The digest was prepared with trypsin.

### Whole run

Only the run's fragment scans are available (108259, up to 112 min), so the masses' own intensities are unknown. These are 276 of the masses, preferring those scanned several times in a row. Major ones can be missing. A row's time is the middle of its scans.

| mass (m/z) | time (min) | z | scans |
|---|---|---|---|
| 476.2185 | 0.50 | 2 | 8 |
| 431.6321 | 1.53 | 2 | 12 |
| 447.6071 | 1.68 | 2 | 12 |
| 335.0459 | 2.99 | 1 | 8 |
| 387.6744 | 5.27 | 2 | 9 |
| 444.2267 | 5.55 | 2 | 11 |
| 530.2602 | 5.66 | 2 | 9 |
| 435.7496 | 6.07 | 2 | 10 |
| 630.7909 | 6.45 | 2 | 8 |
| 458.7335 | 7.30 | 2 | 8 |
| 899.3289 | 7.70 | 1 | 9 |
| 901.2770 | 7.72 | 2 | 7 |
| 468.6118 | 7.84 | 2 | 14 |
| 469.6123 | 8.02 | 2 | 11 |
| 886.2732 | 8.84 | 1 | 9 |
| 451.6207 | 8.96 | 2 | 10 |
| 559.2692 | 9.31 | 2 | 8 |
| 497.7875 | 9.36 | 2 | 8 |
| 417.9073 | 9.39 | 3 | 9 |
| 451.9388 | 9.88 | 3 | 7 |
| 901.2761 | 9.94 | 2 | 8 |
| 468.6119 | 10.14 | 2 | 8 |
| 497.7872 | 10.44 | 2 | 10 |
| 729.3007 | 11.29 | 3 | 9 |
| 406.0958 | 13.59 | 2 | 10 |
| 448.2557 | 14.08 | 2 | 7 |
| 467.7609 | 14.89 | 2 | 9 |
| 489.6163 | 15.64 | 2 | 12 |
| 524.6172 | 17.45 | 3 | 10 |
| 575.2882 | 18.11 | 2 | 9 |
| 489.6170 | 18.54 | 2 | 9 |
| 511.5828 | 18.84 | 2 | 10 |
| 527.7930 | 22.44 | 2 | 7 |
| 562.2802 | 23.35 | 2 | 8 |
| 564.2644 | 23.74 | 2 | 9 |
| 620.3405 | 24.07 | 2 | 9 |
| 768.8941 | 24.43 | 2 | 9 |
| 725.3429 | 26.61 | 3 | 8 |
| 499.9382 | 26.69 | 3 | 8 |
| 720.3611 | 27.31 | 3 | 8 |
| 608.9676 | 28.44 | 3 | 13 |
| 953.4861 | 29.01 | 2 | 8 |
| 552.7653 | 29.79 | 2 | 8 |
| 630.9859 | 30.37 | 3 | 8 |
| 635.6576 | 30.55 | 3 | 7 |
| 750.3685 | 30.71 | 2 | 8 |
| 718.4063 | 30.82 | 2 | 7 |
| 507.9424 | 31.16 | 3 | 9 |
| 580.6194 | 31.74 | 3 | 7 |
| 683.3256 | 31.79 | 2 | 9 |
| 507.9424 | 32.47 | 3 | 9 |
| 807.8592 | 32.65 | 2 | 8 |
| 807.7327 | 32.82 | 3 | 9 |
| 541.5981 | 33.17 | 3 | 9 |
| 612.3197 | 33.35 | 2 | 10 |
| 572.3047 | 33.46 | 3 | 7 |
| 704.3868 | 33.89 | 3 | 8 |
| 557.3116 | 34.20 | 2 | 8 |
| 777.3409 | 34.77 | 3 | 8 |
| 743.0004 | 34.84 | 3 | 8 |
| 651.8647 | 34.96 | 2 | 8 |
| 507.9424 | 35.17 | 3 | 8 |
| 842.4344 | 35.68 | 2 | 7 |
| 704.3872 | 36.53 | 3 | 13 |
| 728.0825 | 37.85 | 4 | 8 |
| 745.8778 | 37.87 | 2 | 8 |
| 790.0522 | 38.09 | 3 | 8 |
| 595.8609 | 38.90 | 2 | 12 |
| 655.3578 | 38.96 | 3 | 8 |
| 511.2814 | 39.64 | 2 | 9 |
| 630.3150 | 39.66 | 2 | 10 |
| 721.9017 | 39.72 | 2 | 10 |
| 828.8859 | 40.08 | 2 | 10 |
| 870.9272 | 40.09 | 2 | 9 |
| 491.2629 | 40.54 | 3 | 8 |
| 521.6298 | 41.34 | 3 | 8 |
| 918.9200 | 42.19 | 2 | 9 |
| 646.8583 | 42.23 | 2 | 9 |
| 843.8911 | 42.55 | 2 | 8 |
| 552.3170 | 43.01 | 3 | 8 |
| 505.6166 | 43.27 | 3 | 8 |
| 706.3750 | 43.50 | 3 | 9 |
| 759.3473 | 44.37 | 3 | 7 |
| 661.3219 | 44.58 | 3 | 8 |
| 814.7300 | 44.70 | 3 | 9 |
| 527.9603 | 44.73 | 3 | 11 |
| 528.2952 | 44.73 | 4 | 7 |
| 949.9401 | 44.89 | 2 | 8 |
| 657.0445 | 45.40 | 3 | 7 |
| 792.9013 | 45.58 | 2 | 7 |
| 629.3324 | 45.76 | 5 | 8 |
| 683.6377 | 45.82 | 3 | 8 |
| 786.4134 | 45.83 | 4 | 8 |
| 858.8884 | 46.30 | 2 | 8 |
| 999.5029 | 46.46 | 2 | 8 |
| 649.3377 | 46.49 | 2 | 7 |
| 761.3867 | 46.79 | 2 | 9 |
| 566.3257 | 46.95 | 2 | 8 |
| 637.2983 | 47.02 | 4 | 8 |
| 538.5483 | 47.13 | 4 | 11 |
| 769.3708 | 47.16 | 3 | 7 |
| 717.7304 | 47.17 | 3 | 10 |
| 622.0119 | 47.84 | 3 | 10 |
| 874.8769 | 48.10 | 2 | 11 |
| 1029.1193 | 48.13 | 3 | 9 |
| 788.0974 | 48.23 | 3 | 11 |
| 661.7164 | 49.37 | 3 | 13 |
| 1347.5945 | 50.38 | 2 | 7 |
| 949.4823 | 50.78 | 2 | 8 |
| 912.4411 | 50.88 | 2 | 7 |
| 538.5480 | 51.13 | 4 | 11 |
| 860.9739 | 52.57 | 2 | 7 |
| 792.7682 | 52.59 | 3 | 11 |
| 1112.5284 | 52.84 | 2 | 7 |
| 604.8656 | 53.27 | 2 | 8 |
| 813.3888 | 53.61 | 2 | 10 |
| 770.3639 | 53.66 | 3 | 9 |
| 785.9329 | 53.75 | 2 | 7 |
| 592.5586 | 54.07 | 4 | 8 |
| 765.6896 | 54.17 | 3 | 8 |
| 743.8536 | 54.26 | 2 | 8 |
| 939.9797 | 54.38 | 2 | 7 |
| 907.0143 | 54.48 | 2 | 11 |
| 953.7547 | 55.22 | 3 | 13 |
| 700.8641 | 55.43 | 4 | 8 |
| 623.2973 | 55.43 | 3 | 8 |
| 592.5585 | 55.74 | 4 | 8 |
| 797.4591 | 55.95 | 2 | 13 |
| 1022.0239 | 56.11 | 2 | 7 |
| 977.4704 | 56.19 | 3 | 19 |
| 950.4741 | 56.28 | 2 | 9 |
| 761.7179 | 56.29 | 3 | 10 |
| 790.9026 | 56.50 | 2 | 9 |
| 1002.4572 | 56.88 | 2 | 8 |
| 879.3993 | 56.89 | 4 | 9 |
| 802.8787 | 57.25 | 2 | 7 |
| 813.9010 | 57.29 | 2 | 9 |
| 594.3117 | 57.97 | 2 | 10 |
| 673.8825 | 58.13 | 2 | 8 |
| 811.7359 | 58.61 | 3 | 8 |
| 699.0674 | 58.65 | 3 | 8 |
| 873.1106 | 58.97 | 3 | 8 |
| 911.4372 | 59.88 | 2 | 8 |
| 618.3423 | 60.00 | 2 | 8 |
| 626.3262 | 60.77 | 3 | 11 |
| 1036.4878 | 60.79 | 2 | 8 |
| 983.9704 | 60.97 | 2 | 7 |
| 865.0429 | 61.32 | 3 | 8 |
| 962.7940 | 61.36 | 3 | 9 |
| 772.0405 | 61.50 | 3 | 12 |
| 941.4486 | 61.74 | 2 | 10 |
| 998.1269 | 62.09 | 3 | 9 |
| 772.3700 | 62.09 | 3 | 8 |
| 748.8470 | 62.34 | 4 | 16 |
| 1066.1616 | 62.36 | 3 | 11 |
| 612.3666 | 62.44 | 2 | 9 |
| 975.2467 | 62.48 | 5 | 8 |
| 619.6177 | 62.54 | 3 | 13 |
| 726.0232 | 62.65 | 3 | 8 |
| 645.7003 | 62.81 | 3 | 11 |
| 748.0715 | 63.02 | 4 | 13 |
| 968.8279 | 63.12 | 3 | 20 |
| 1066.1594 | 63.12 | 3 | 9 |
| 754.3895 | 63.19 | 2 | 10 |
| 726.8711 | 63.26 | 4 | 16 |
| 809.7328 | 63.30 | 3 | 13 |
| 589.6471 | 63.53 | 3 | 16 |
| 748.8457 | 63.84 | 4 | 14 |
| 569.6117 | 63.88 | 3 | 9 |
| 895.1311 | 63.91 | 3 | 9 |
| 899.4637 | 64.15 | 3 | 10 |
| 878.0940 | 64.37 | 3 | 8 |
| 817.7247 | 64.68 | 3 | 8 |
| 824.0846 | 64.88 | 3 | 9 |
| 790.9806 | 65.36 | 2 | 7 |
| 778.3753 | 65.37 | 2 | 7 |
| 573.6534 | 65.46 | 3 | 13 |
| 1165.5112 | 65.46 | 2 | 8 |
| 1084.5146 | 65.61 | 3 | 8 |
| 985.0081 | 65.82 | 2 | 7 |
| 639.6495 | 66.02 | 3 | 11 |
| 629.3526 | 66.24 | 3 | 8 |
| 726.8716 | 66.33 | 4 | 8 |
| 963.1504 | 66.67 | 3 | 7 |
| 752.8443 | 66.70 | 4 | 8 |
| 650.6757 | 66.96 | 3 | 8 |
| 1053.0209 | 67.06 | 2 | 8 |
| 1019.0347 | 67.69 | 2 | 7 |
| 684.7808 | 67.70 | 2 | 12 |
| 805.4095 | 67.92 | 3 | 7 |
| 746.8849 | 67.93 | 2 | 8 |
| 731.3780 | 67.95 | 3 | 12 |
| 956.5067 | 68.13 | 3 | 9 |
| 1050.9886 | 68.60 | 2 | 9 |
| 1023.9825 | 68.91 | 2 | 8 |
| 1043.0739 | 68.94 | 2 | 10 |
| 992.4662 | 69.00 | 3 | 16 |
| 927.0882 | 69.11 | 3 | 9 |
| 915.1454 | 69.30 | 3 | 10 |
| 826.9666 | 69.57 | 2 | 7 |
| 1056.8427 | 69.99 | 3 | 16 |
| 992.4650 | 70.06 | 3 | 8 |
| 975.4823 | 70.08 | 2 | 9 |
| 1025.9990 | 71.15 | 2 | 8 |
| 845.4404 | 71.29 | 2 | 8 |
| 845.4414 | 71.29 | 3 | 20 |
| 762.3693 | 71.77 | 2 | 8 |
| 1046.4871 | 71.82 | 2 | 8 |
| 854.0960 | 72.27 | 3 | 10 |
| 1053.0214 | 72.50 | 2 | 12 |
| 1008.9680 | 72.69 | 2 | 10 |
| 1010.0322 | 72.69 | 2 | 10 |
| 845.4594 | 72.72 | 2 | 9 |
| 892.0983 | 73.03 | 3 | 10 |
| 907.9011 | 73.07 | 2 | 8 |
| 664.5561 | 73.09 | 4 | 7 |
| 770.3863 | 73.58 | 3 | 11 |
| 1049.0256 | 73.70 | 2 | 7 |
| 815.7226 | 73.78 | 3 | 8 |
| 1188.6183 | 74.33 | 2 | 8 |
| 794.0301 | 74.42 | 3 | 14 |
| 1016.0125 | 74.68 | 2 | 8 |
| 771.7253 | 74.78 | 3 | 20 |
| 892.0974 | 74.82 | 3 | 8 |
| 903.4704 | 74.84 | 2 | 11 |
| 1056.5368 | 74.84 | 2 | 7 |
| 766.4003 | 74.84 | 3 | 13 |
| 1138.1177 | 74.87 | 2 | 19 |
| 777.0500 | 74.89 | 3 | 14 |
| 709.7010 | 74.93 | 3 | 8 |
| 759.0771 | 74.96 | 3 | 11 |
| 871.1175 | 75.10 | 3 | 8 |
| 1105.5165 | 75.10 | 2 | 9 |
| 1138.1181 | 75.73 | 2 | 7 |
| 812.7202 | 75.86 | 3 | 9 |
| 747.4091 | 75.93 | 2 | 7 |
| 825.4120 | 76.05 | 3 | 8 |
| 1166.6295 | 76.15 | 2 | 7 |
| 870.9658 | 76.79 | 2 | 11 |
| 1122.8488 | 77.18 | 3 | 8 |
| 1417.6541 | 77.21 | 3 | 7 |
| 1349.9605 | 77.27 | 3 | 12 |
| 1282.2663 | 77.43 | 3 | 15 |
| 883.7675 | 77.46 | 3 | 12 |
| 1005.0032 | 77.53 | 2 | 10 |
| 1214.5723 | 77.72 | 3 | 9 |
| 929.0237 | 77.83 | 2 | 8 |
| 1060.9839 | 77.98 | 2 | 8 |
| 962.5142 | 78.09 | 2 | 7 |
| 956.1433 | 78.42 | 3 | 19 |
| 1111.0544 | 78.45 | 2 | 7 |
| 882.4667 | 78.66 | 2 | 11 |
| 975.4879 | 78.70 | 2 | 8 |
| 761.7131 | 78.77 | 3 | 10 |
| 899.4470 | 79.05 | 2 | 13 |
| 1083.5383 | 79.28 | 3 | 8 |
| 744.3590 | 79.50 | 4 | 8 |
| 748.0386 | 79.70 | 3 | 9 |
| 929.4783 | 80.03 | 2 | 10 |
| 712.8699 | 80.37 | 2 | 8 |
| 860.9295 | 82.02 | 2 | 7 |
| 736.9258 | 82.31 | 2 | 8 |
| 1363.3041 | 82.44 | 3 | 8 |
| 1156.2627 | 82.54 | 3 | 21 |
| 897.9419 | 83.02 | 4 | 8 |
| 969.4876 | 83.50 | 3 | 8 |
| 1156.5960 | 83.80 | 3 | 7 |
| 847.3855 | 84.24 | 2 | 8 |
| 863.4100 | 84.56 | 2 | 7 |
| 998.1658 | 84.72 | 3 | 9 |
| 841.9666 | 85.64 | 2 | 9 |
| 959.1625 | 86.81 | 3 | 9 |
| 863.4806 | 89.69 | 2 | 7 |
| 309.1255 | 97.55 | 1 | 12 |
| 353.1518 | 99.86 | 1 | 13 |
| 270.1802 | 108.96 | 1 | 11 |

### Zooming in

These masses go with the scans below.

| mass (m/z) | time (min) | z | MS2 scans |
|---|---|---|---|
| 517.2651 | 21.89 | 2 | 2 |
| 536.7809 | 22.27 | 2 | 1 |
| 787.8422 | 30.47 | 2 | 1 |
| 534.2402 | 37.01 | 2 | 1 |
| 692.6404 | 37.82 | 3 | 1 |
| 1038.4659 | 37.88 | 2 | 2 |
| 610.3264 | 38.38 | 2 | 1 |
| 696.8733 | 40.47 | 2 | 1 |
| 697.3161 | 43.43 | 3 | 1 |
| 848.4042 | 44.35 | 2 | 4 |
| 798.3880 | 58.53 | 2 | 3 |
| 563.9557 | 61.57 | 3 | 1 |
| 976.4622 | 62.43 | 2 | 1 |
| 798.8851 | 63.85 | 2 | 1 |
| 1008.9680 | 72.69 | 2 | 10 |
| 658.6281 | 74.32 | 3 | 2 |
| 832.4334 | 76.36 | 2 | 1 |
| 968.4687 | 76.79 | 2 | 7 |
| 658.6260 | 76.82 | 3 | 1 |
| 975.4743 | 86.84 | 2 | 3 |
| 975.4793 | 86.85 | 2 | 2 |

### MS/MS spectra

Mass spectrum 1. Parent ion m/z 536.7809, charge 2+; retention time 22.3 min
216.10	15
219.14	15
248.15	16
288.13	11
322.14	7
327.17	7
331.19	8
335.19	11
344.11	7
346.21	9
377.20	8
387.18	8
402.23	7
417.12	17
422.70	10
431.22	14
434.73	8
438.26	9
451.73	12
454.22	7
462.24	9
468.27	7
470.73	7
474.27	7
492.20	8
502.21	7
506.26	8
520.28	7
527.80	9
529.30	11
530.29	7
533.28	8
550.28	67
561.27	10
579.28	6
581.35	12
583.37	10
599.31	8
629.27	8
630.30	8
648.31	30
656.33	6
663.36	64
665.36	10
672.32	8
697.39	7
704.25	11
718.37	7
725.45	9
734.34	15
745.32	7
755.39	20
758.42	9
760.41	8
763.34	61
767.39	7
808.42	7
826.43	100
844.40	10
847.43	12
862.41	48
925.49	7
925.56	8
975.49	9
Putative peptide: FVYLTNSTK
Certainty: 90%
Peak annotations: y7+ at 826.43 | y5+ at 550.28 | y6+ at 663.36 | a2+ at 219.14 | y4-H2O+ at 431.22 | y3+ at 335.19 | y8+ at 925.49 | y7-H2O+ at 808.42

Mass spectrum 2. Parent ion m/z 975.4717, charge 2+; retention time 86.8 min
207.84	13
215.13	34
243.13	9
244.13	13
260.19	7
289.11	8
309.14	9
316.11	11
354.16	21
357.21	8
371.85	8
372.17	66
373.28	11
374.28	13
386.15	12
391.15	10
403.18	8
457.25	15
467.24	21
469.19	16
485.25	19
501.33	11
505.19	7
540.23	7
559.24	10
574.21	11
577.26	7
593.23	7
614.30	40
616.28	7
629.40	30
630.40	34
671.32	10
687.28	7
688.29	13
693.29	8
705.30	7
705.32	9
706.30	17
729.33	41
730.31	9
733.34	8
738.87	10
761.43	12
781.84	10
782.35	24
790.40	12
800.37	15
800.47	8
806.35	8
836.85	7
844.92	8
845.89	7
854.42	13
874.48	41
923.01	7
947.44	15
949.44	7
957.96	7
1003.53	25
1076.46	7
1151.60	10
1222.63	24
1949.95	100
Putative peptide: no reliable match

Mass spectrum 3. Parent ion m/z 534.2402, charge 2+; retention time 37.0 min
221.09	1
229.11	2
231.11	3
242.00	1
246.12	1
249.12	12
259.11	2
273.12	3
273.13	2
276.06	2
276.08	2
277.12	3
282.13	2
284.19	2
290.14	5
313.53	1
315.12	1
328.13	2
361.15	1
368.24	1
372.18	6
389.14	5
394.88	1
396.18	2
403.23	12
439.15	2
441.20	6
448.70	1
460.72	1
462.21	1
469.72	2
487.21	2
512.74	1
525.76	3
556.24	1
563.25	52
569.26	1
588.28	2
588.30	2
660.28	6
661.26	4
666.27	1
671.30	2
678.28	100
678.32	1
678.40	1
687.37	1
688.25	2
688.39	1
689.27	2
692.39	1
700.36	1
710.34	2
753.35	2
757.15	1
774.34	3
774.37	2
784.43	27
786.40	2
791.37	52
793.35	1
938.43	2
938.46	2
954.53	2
Putative peptide: EFLDC[Carbamidomethyl]IDR
Certainty: 99%
Peak annotations: y5+ at 678.28 | y6+ at 791.37 | y4+ at 563.25 | y3+ at 403.23 | a2+ at 249.12 | b3-H2O+ at 372.18 | y5-H2O+ at 660.28 | int LDC[Carbamidomethyl] at 389.14 | y2+ at 290.14 | y5-NH3+ at 661.26 | y2-NH3+ at 273.12 | y6-NH3+ at 774.34 | b2+ at 277.12 | y7++ at 469.72 | b4-H2O+ at 487.21 | y7+ at 938.43 | y6++ at 396.18 | int DC[Carbamidomethyl] at 276.06 | y4-H2O++ at 273.13 | b2-H2O+ at 259.11 | int LD at 229.11 | y7-H2O++ at 460.72

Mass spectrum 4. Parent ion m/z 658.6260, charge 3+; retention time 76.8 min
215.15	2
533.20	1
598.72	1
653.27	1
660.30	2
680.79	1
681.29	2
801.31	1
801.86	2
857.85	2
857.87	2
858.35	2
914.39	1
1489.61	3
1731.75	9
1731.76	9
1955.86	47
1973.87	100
Putative peptide: EIELEDGFENMGAQLIK with a calcium ion in place of two protons (+37.947 Da) (unlocalised)
Certainty: 20%
Competing matches: EIELEDGFENMGAQIIK with a calcium ion in place of two protons (+37.947 Da) (unlocalised) - 20%
The sequence fits with Ile and with Leu.
Peak annotations, taking the likeliest candidate: y15+ at 1731.76 | y13+ at 1489.61 | y14++ at 801.86 | y12++ isotope at 681.29 | y15-NH3++ at 857.87 | y12++ at 680.79

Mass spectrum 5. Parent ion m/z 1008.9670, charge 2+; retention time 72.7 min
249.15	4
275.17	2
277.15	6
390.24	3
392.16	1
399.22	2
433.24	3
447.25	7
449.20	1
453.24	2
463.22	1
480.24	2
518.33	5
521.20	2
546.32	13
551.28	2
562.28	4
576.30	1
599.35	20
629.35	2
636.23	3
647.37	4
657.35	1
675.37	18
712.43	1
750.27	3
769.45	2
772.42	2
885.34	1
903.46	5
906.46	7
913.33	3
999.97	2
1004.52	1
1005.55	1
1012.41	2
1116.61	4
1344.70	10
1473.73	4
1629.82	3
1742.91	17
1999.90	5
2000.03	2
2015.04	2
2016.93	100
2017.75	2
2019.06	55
Putative peptide: unidentified

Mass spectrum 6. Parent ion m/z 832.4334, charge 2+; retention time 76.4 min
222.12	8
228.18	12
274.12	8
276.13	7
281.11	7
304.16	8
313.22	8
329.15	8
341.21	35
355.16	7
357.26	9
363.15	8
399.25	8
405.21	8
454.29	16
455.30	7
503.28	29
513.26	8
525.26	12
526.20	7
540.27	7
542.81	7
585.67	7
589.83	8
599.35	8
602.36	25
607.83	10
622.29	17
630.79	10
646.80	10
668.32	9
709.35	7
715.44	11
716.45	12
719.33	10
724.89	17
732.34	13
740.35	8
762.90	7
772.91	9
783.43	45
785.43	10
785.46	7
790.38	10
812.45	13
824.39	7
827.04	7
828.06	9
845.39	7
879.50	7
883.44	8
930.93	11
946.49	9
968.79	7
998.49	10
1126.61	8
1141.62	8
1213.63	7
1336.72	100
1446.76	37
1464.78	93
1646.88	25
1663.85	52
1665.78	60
Putative peptide: unidentified

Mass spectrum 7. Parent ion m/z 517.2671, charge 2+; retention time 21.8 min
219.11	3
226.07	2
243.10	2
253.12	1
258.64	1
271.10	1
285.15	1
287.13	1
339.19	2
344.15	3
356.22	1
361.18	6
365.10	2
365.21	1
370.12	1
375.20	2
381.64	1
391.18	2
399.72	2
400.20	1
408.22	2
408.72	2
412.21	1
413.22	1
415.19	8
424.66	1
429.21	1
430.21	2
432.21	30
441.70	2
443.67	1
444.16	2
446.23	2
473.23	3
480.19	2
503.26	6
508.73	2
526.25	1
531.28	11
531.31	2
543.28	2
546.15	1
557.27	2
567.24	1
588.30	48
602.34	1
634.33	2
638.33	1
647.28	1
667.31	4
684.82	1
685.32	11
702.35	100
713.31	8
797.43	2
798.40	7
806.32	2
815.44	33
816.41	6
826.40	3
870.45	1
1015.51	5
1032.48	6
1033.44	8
Putative peptide: AFINGVAGER
Certainty: 99%
Peak annotations: y7+ at 702.35 | y6+ at 588.30 | y8+ at 815.44 | y4+ at 432.21 | y7-NH3+ at 685.32 | y5+ at 531.28 | y4-NH3+ at 415.19 | y8-NH3+ at 798.40 | y3+ at 361.18 | b5+ at 503.26 | y3-NH3+ at 344.15 | b2+ at 219.11 | y9-NH3++ at 473.23 | b4+ at 446.23 | y8++ at 408.22 | y8-H2O+ at 797.43 | int ING at 285.15 | b4-NH3+ at 429.21 | y2-NH3+ at 287.13 | b6+ at 602.34

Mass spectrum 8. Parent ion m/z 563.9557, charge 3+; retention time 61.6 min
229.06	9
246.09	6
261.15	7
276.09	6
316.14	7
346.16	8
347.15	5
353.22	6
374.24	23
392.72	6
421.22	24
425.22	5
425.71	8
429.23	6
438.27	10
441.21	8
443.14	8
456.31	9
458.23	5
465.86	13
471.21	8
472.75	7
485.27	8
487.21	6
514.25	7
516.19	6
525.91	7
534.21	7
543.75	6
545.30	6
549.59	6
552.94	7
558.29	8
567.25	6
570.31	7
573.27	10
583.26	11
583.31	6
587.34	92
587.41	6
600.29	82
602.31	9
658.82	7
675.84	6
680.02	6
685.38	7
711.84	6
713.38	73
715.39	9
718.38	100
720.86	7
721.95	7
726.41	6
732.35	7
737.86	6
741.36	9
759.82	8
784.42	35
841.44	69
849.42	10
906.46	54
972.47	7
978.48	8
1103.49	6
Putative peptide: KENLDIAGMMNVLNK
Certainty: 99%
Peak annotations: y6+ at 718.38 | y5+ at 587.34 | b5+ at 600.29 | b6+ at 713.38 | b8+ at 841.44 | y8+ at 906.46 | b7+ at 784.42 | b8++ at 421.22 | y3+ at 374.24 | b5-NH3+ at 583.26 | y7+ at 849.42 | precursor-NH3+++ at 558.29 | b4+ at 485.27 | y2+ at 261.15 | b12++ at 658.82 | b9+ at 972.47 | y5-NH3+ at 570.31 | a6+ at 685.38 | b7++ at 392.72 | b10-NH3++ at 543.75 | int MN at 246.09 | y7++ at 425.22

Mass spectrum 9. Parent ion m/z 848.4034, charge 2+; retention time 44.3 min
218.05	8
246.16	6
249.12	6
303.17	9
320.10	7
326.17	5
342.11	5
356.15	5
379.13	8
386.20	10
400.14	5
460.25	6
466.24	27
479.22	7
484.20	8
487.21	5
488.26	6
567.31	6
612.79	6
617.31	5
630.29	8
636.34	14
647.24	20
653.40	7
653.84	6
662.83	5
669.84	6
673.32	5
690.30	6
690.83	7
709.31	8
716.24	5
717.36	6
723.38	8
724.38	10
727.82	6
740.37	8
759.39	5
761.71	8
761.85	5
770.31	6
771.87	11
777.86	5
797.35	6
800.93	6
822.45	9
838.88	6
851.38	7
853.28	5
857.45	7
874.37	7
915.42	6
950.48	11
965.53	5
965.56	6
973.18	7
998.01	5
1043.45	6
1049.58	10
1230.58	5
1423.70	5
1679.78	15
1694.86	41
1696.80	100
Putative peptide: GVSDQC[Carbamidomethyl]GGLVSAVYGAR
Certainty: 99%
Peak annotations: y4+ at 466.24 | b6+ at 647.24 | y6+ at 636.34 | y11+ at 1049.58 | y3+ at 303.17 | y8+ at 822.45 | y7+ at 723.38 | b9+ at 874.37 | b11-NH3+ at 1043.45 | y2+ at 246.16 | y15-NH3++ at 761.85 | b5+ at 487.21 | b13+ at 1230.58

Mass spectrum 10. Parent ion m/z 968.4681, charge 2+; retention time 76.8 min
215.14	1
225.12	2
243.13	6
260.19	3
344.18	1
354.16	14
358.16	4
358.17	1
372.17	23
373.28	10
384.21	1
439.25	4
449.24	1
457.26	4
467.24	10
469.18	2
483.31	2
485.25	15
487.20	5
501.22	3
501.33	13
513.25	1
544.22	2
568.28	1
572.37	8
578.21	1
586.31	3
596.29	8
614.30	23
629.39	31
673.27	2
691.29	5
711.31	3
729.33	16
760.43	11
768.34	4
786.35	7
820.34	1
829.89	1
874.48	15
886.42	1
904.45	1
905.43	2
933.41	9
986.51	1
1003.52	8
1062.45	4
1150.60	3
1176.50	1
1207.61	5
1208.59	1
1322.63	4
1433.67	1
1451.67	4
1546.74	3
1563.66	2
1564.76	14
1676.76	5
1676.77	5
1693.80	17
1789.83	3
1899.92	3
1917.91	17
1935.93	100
Putative peptide: EIELEDGFENMGAQLIK
Certainty: 50%
Competing matches: EIELEDGFENMGAQIIK - 50%
The sequence fits with Ile and with Leu.
Peak annotations, taking the likeliest candidate: precursor+ at 1935.93 | y6+ at 629.39 | b3+ at 372.17 | b5+ at 614.30 | y15+ at 1693.80 | b6+ at 729.33 | b4+ at 485.25 | y8+ at 874.48 | y14+ at 1564.76 | b3-H2O+ at 354.16 | y4+ at 501.33 | y7+ at 760.43 | b4-H2O+ at 467.24 | y3+ at 373.28 | b8+ at 933.41 | y9+ at 1003.52 | b5-H2O+ at 596.29 | y5+ at 572.37 | b7+ at 786.35 | b2+ at 243.13 | y15-NH3+ at 1676.77 | b15+ at 1676.76 | int ELED at 487.20 | y11+ at 1207.61 | b7-H2O+ at 768.34 | int LED at 358.16 | a4+ at 457.26 | b9+ at 1062.45 | y12+ at 1322.63 | y13+ at 1451.67 | b16+ at 1789.83 | a5+ at 586.31 | y2+ at 260.19 | b6-H2O+ at 711.31 | y14-H2O+ at 1546.74 | y10+ at 1150.60 | b14+ at 1563.66 | a2+ at 215.14 | b10+ at 1176.50 | a3+ at 344.18 | y13-H2O+ at 1433.67

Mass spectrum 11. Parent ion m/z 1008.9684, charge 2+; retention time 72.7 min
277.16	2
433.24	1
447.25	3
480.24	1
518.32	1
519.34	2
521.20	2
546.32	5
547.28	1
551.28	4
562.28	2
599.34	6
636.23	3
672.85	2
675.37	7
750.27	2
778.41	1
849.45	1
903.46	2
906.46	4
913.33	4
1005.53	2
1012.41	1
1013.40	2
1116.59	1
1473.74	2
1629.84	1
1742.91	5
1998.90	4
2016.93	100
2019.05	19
Putative peptide: unassigned

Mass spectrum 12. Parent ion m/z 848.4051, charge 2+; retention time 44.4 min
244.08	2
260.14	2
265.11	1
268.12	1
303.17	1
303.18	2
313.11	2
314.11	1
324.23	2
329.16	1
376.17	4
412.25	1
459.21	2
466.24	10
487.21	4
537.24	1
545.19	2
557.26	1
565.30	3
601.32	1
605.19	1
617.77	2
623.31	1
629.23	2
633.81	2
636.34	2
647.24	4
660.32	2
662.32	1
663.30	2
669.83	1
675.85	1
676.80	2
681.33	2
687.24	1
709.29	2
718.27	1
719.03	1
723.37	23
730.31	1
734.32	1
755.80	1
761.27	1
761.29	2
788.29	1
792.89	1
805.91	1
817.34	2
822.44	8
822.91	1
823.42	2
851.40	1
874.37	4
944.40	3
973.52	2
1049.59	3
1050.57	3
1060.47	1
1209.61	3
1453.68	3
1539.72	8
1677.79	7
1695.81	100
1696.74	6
The same precursor as scan 9 and at about the same time. The peaks in common include scan 9's b5+, b6+, b9+, y4+, y6+, y7+, y8+ and y11+.
Putative peptide: GVSDQC[Carbamidomethyl]GGLVSAVYGAR
Certainty: 99%
Peak annotations: precursor+ at 1695.81 | y7+ at 723.37 | y4+ at 466.24 | y15+ at 1539.72 | y8+ at 822.44 | b6+ at 647.24 | b5+ at 487.21 | b9+ at 874.37 | y11+ at 1049.59 | y5+ at 565.30 | y12+ at 1209.61 | b8+ at 761.29 | y13-H2O++ at 660.32 | b6-H2O+ at 629.23 | y3+ at 303.18 | y6+ at 636.34 | b11+ at 1060.47 | b7-NH3+ at 687.24

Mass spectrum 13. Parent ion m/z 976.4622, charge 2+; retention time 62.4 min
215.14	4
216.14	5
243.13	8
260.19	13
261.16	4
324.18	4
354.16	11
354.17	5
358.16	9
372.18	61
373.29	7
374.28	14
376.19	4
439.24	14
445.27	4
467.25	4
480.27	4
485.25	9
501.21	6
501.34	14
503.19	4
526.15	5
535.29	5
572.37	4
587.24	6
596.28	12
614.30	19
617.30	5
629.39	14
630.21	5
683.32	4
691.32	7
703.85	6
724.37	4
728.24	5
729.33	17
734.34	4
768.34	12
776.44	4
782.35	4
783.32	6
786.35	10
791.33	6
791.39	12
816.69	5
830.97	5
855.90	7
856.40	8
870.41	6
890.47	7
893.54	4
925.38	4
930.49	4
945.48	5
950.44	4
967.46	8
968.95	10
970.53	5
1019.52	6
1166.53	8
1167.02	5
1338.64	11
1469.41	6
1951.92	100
Putative peptide: EIELEDGFENM[Oxidation]GAQLIK
Certainty: 50%
Competing matches: EIELEDGFENM[Oxidation]GAQIIK - 50%
The sequence fits with Ile and with Leu.
Peak annotations, taking the likeliest candidate: precursor+ at 1951.92 | b3+ at 372.18 | b5+ at 614.30 | b6+ at 729.33 | y6+ at 629.39 | y4+ at 501.34 | y2+ at 260.19 | b7-H2O+ at 768.34 | b5-H2O+ at 596.28 | y12+ at 1338.64 | b7+ at 786.35 | b4+ at 485.25 | b2+ at 243.13 | precursor-H2O++ at 967.46 | y3+ at 373.29 | y8+ at 890.47 | y9+ at 1019.52 | b3-H2O+ at 354.17 | a2+ at 215.14 | y5+ at 572.37 | b4-H2O+ at 467.25 | y13++ at 734.34 | y7+ at 776.44

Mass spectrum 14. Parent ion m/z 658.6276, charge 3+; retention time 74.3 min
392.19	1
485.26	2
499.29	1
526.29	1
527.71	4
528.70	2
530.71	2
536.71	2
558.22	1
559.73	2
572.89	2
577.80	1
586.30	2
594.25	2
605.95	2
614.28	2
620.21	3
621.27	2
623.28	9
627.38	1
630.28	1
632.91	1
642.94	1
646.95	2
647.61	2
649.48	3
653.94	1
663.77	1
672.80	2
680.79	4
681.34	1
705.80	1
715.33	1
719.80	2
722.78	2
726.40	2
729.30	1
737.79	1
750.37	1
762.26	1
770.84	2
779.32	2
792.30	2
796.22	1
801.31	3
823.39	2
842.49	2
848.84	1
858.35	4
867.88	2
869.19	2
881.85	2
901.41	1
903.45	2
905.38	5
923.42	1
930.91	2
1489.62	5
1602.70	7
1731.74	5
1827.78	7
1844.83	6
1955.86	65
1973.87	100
Putative peptide: EIELEDGFENMGAQLIK with a calcium ion in place of two protons (+37.947 Da) (unlocalised)
Certainty: 20%
Competing matches: EIELEDGFENMGAQIIK and a calcium ion in place of two protons (+37.947 Da), position not fixed by the fragments - 20%
The sequence fits with Ile and with Leu.
Peak annotations, taking the likeliest candidate: precursor+ at 1973.87 | y11++ at 623.28 | b16+ at 1827.78 | y14+ at 1602.70 | y16+ at 1844.83 | y13+ at 1489.62 | y15+ at 1731.74 | y12++ at 680.79 | y11-H2O++ at 614.28 | b4+ at 485.26

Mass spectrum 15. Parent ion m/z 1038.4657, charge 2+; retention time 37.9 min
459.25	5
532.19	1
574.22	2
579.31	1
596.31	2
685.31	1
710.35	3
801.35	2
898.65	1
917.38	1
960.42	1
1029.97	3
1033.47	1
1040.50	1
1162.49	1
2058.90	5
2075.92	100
Putative peptide: GVADAC[Carbamidomethyl]NLLEYC[Carbamidomethyl]NHPGGTK
Certainty: 90%
Peak annotations: precursor+ at 2075.92 | y5+ at 459.25 | precursor-NH3++ at 1029.97 | y7+ at 710.35 | y6+ at 596.31 | b8+ at 801.35 | b6+ at 574.22 | y17++ at 960.42 | y10+ at 1162.49 | y9+ at 1033.47

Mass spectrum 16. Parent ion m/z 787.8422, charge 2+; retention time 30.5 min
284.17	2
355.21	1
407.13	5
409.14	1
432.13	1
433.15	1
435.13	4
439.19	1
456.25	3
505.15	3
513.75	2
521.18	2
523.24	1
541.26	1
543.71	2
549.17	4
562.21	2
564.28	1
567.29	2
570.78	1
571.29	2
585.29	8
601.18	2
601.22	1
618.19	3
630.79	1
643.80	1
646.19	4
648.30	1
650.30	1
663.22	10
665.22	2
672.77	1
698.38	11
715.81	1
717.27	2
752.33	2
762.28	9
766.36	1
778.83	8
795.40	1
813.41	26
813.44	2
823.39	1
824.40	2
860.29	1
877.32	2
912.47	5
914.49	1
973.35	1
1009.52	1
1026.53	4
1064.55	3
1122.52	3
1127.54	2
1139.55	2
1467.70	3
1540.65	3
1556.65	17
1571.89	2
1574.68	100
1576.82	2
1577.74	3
Putative peptide: C[Pyro-carbamidomethyl]AGYNNVDLETAHK
Certainty: 70%
Peak annotations: precursor+ at 1574.68 | y7+ at 813.41 | y6+ at 698.38 | b6+ at 663.22 | b7+ at 762.28 | y5+ at 585.29 | precursor-H2O++ at 778.83 | a4+ at 407.13 | y8+ at 912.47 | b5+ at 549.17 | b6-NH3+ at 646.19 | b4+ at 435.13 | y9+ at 1026.53 | y4+ at 456.25 | y9++ at 513.75 | a5+ at 521.18 | b8+ at 877.32 | y10++ isotope at 571.29 | y5-H2O+ at 567.29 | y2+ at 284.17 | y10++ at 570.78 | y3+ at 355.21 | y7-H2O+ at 795.40 | int ETAH at 439.19 | b8-NH3+ at 860.29 | y11-NH3++ at 643.80 | b9-NH3+ at 973.35

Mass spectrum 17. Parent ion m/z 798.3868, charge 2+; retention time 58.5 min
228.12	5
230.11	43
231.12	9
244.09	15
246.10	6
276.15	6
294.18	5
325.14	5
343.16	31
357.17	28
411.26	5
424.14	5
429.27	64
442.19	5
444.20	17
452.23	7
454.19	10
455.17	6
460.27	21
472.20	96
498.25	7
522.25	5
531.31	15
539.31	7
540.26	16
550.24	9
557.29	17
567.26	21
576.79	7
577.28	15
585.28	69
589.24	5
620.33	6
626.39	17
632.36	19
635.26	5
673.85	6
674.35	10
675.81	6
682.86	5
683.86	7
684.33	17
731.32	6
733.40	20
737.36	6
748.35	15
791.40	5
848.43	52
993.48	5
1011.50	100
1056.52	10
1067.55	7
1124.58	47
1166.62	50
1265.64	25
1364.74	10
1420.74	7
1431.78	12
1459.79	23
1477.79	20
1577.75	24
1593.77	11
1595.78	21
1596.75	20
Putative peptide: DLNELYDTTAALEK
Certainty: 50%
Competing matches: DINELYDTTAAIEK - 50%
The sequence fits with Ile and with Leu.
Peak annotations, taking the likeliest candidate: y9+ at 1011.50 | b4+ at 472.20 | b5+ at 585.28 | y8+ at 848.43 | y10+ at 1124.58 | b3+ at 343.16 | int LNE at 357.17 | precursor+ at 1595.78 | y4+ at 460.27 | y7+ at 733.40 | y6+ at 632.36 | a5+ at 557.29 | y12++ at 684.33 | b6+ at 748.35 | y5+ at 531.31 | b4-H2O+ at 454.19 | b6-NH3+ at 731.32 | b4-NH3+ at 455.17 | y12-NH3++ at 675.81 | y9-H2O+ at 993.48 | b3-H2O+ at 325.14

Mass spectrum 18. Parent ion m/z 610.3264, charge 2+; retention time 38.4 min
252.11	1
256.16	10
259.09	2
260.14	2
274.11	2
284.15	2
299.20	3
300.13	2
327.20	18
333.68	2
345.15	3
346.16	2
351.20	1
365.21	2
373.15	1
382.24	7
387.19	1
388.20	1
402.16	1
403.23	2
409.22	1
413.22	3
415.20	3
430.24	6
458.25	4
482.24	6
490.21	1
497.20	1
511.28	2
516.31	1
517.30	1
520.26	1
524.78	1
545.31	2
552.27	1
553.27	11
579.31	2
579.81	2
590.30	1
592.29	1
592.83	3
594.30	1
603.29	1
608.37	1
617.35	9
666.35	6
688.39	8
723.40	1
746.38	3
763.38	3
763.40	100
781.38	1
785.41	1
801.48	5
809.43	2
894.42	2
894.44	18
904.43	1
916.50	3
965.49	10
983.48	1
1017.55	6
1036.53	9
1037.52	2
Putative peptide: TTTDLATIVER
Certainty: 90%
Peak annotations: y5+ at 617.35 | y6+ at 688.39 | y9+ at 1017.55 | y7+ at 801.48 | b9+ at 916.50 | y3+ at 403.23 | b6+ at 603.29 | y4+ at 516.31

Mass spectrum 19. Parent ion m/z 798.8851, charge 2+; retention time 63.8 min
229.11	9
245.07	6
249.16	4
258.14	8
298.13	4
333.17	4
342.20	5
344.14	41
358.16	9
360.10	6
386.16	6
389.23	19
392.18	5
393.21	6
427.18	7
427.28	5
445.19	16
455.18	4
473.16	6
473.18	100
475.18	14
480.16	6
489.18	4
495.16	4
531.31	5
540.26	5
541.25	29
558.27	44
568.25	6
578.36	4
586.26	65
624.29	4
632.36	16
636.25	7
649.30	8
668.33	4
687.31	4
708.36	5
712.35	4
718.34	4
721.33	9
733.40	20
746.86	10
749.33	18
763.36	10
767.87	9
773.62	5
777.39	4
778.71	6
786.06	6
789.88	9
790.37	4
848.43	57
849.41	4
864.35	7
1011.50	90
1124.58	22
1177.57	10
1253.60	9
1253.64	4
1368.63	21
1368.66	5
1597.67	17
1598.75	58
Putative peptide: DLN[Deamidated]ELYDTTAALEK
Certainty: 50%
Competing matches: DIN[Deamidated]ELYDTTAAIEK - 50%
The sequence fits with Ile and with Leu.
Peak annotations, taking the likeliest candidate: b4+ at 473.18 | y9+ at 1011.50 | b5+ at 586.26 | y8+ at 848.43 | a5+ at 558.27 | b3+ at 344.14 | y10+ at 1124.58 | y7+ at 733.40 | y3+ at 389.23 | b6+ at 749.33 | y6+ at 632.36 | a4+ at 445.19 | int LN[Deamidated]E at 358.16 | precursor-H2O++ at 789.88 | b2+ at 229.11 | a6+ at 721.33 | y2-H2O+ at 258.14 | b7+ at 864.35 | b5-H2O+ at 568.25 | y12+ at 1368.66 | int LYD at 392.18 | y5+ at 531.31 | b4-H2O+ at 455.18 | precursor-NH3++ at 790.37 | y11+ at 1253.64

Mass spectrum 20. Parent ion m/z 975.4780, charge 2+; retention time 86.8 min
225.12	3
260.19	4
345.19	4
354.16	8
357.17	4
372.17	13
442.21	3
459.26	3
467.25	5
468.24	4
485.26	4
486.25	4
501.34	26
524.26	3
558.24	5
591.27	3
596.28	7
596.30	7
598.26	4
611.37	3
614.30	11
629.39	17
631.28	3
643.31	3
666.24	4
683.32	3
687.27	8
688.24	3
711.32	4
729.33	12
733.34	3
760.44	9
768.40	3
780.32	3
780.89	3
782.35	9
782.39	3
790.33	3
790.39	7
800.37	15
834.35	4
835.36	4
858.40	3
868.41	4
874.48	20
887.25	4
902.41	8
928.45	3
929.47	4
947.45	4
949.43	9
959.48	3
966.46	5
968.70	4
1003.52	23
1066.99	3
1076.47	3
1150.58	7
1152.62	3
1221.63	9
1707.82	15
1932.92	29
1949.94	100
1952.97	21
Putative peptide: unknown

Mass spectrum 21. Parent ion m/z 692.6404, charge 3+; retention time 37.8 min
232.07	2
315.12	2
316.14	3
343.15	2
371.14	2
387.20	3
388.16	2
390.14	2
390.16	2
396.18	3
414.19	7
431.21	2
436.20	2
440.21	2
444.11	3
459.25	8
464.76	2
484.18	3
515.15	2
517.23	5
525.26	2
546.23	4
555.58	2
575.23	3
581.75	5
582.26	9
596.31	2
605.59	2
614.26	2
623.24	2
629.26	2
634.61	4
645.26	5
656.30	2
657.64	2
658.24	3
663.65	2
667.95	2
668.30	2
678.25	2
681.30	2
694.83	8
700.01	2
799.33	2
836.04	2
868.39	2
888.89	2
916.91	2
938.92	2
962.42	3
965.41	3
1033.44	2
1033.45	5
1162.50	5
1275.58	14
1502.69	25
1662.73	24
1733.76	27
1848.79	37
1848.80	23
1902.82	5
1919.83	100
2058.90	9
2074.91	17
The same neutral mass as scan 15, in a different charge state and at about the same time. Recurring here: that scan's y5+, y6+, y9+ and y10+.
Putative peptide: GVADAC[Carbamidomethyl]NLLEYC[Carbamidomethyl]NHPGGTK
Certainty: 99%
Peak annotations: y17+ at 1919.83 | y15+ at 1733.76 | y13+ at 1502.69 | y14+ at 1662.73 | y16+ at 1848.80 | y11+ at 1275.58 | y5+ at 459.25 | y12++ at 694.83 | b5+ at 414.19 | y10+ at 1162.50 | y10++ at 581.75 | y9++ at 517.23 | y9+ at 1033.45 | y17-NH3+ at 1902.82 | b5-H2O+ at 396.18 | b18++ at 965.41 | y6+ at 596.31 | b4+ at 343.15 | int C[Carbamidomethyl]NL at 388.16

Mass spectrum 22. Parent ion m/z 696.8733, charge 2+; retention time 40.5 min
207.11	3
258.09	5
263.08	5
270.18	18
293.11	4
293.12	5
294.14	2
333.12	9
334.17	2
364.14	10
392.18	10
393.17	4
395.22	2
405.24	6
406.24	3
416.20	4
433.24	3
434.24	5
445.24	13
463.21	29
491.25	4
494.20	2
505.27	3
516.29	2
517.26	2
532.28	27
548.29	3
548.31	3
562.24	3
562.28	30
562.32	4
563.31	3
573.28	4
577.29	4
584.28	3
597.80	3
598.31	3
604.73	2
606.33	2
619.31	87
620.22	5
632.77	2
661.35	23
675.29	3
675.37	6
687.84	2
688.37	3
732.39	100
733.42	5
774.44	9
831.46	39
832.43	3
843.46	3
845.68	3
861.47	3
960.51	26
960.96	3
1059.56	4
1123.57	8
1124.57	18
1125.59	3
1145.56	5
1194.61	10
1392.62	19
Putative peptide: VVAYEVISSNVGR
Certainty: 99%
Peak annotations: y7+ at 732.39 | y6+ at 619.31 | y8+ at 831.46 | b5+ at 562.28 | int VAYE at 463.21 | y5+ at 532.28 | y9+ at 960.51 | b6+ at 661.35 | b3+ at 270.18 | y4+ at 445.24 | int YEV at 392.18 | y11+ at 1194.61 | b7+ at 774.44 | y10+ at 1123.57 | a4+ at 405.24 | b4+ at 433.24 | b8+ at 861.47 | y11++ isotope at 598.31 | b8-H2O+ at 843.46 | y11++ at 597.80 | int YEVI at 505.27 | precursor-NH3++ at 688.37 | int VAY at 334.17

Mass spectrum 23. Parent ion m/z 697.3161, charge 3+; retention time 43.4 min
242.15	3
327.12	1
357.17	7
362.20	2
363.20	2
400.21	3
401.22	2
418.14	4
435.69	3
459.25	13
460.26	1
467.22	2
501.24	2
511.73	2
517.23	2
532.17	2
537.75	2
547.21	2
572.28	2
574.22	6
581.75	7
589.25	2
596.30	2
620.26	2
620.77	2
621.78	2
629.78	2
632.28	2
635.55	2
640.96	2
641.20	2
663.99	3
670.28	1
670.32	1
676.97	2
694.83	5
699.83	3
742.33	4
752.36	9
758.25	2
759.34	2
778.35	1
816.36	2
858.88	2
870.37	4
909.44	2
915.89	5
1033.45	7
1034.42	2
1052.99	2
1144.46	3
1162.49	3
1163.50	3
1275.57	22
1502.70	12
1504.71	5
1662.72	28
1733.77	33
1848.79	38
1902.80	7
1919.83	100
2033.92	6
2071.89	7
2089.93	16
Putative peptide: no peptide assigned

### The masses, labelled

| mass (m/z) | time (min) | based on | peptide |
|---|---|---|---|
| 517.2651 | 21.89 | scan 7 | AFINGVAGER |
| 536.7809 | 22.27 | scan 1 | FVYLTNSTK |
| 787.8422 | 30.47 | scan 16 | C[Pyro-carbamidomethyl]AGYNNVDLETAHK (uncertain) |
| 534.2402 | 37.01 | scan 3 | EFLDC[Carbamidomethyl]IDR |
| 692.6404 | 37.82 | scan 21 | GVADAC[Carbamidomethyl]NLLEYC[Carbamidomethyl]NHPGGTK |
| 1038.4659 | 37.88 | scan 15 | GVADAC[Carbamidomethyl]NLLEYC[Carbamidomethyl]NHPGGTK |
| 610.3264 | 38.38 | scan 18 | TTTDLATIVER |
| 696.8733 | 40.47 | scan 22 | VVAYEVISSNVGR |
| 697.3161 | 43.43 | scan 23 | not assigned |
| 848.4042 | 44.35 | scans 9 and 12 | GVSDQC[Carbamidomethyl]GGLVSAVYGAR |
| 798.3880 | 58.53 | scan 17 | DLNELYDTTAALEK (I or L uncertain) |
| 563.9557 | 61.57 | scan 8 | KENLDIAGMMNVLNK |
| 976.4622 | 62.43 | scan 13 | EIELEDGFENM[Oxidation]GAQLIK (I or L uncertain) |
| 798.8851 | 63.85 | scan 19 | DLN[Deamidated]ELYDTTAALEK (I or L uncertain) |
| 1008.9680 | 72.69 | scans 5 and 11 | not assigned |
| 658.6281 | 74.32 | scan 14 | EIELEDGFENMGAQLIK + a calcium ion in place of two protons (+37.947 Da) (site open) (only a guess) |
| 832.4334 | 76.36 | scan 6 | not assigned |
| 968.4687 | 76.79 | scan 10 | EIELEDGFENMGAQLIK (I or L uncertain) |
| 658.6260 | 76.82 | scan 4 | EIELEDGFENMGAQLIK with a calcium ion in place of two protons (+37.947 Da); the site is not settled (only a guess) |
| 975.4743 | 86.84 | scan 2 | not assigned |
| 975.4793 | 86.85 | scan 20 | not assigned |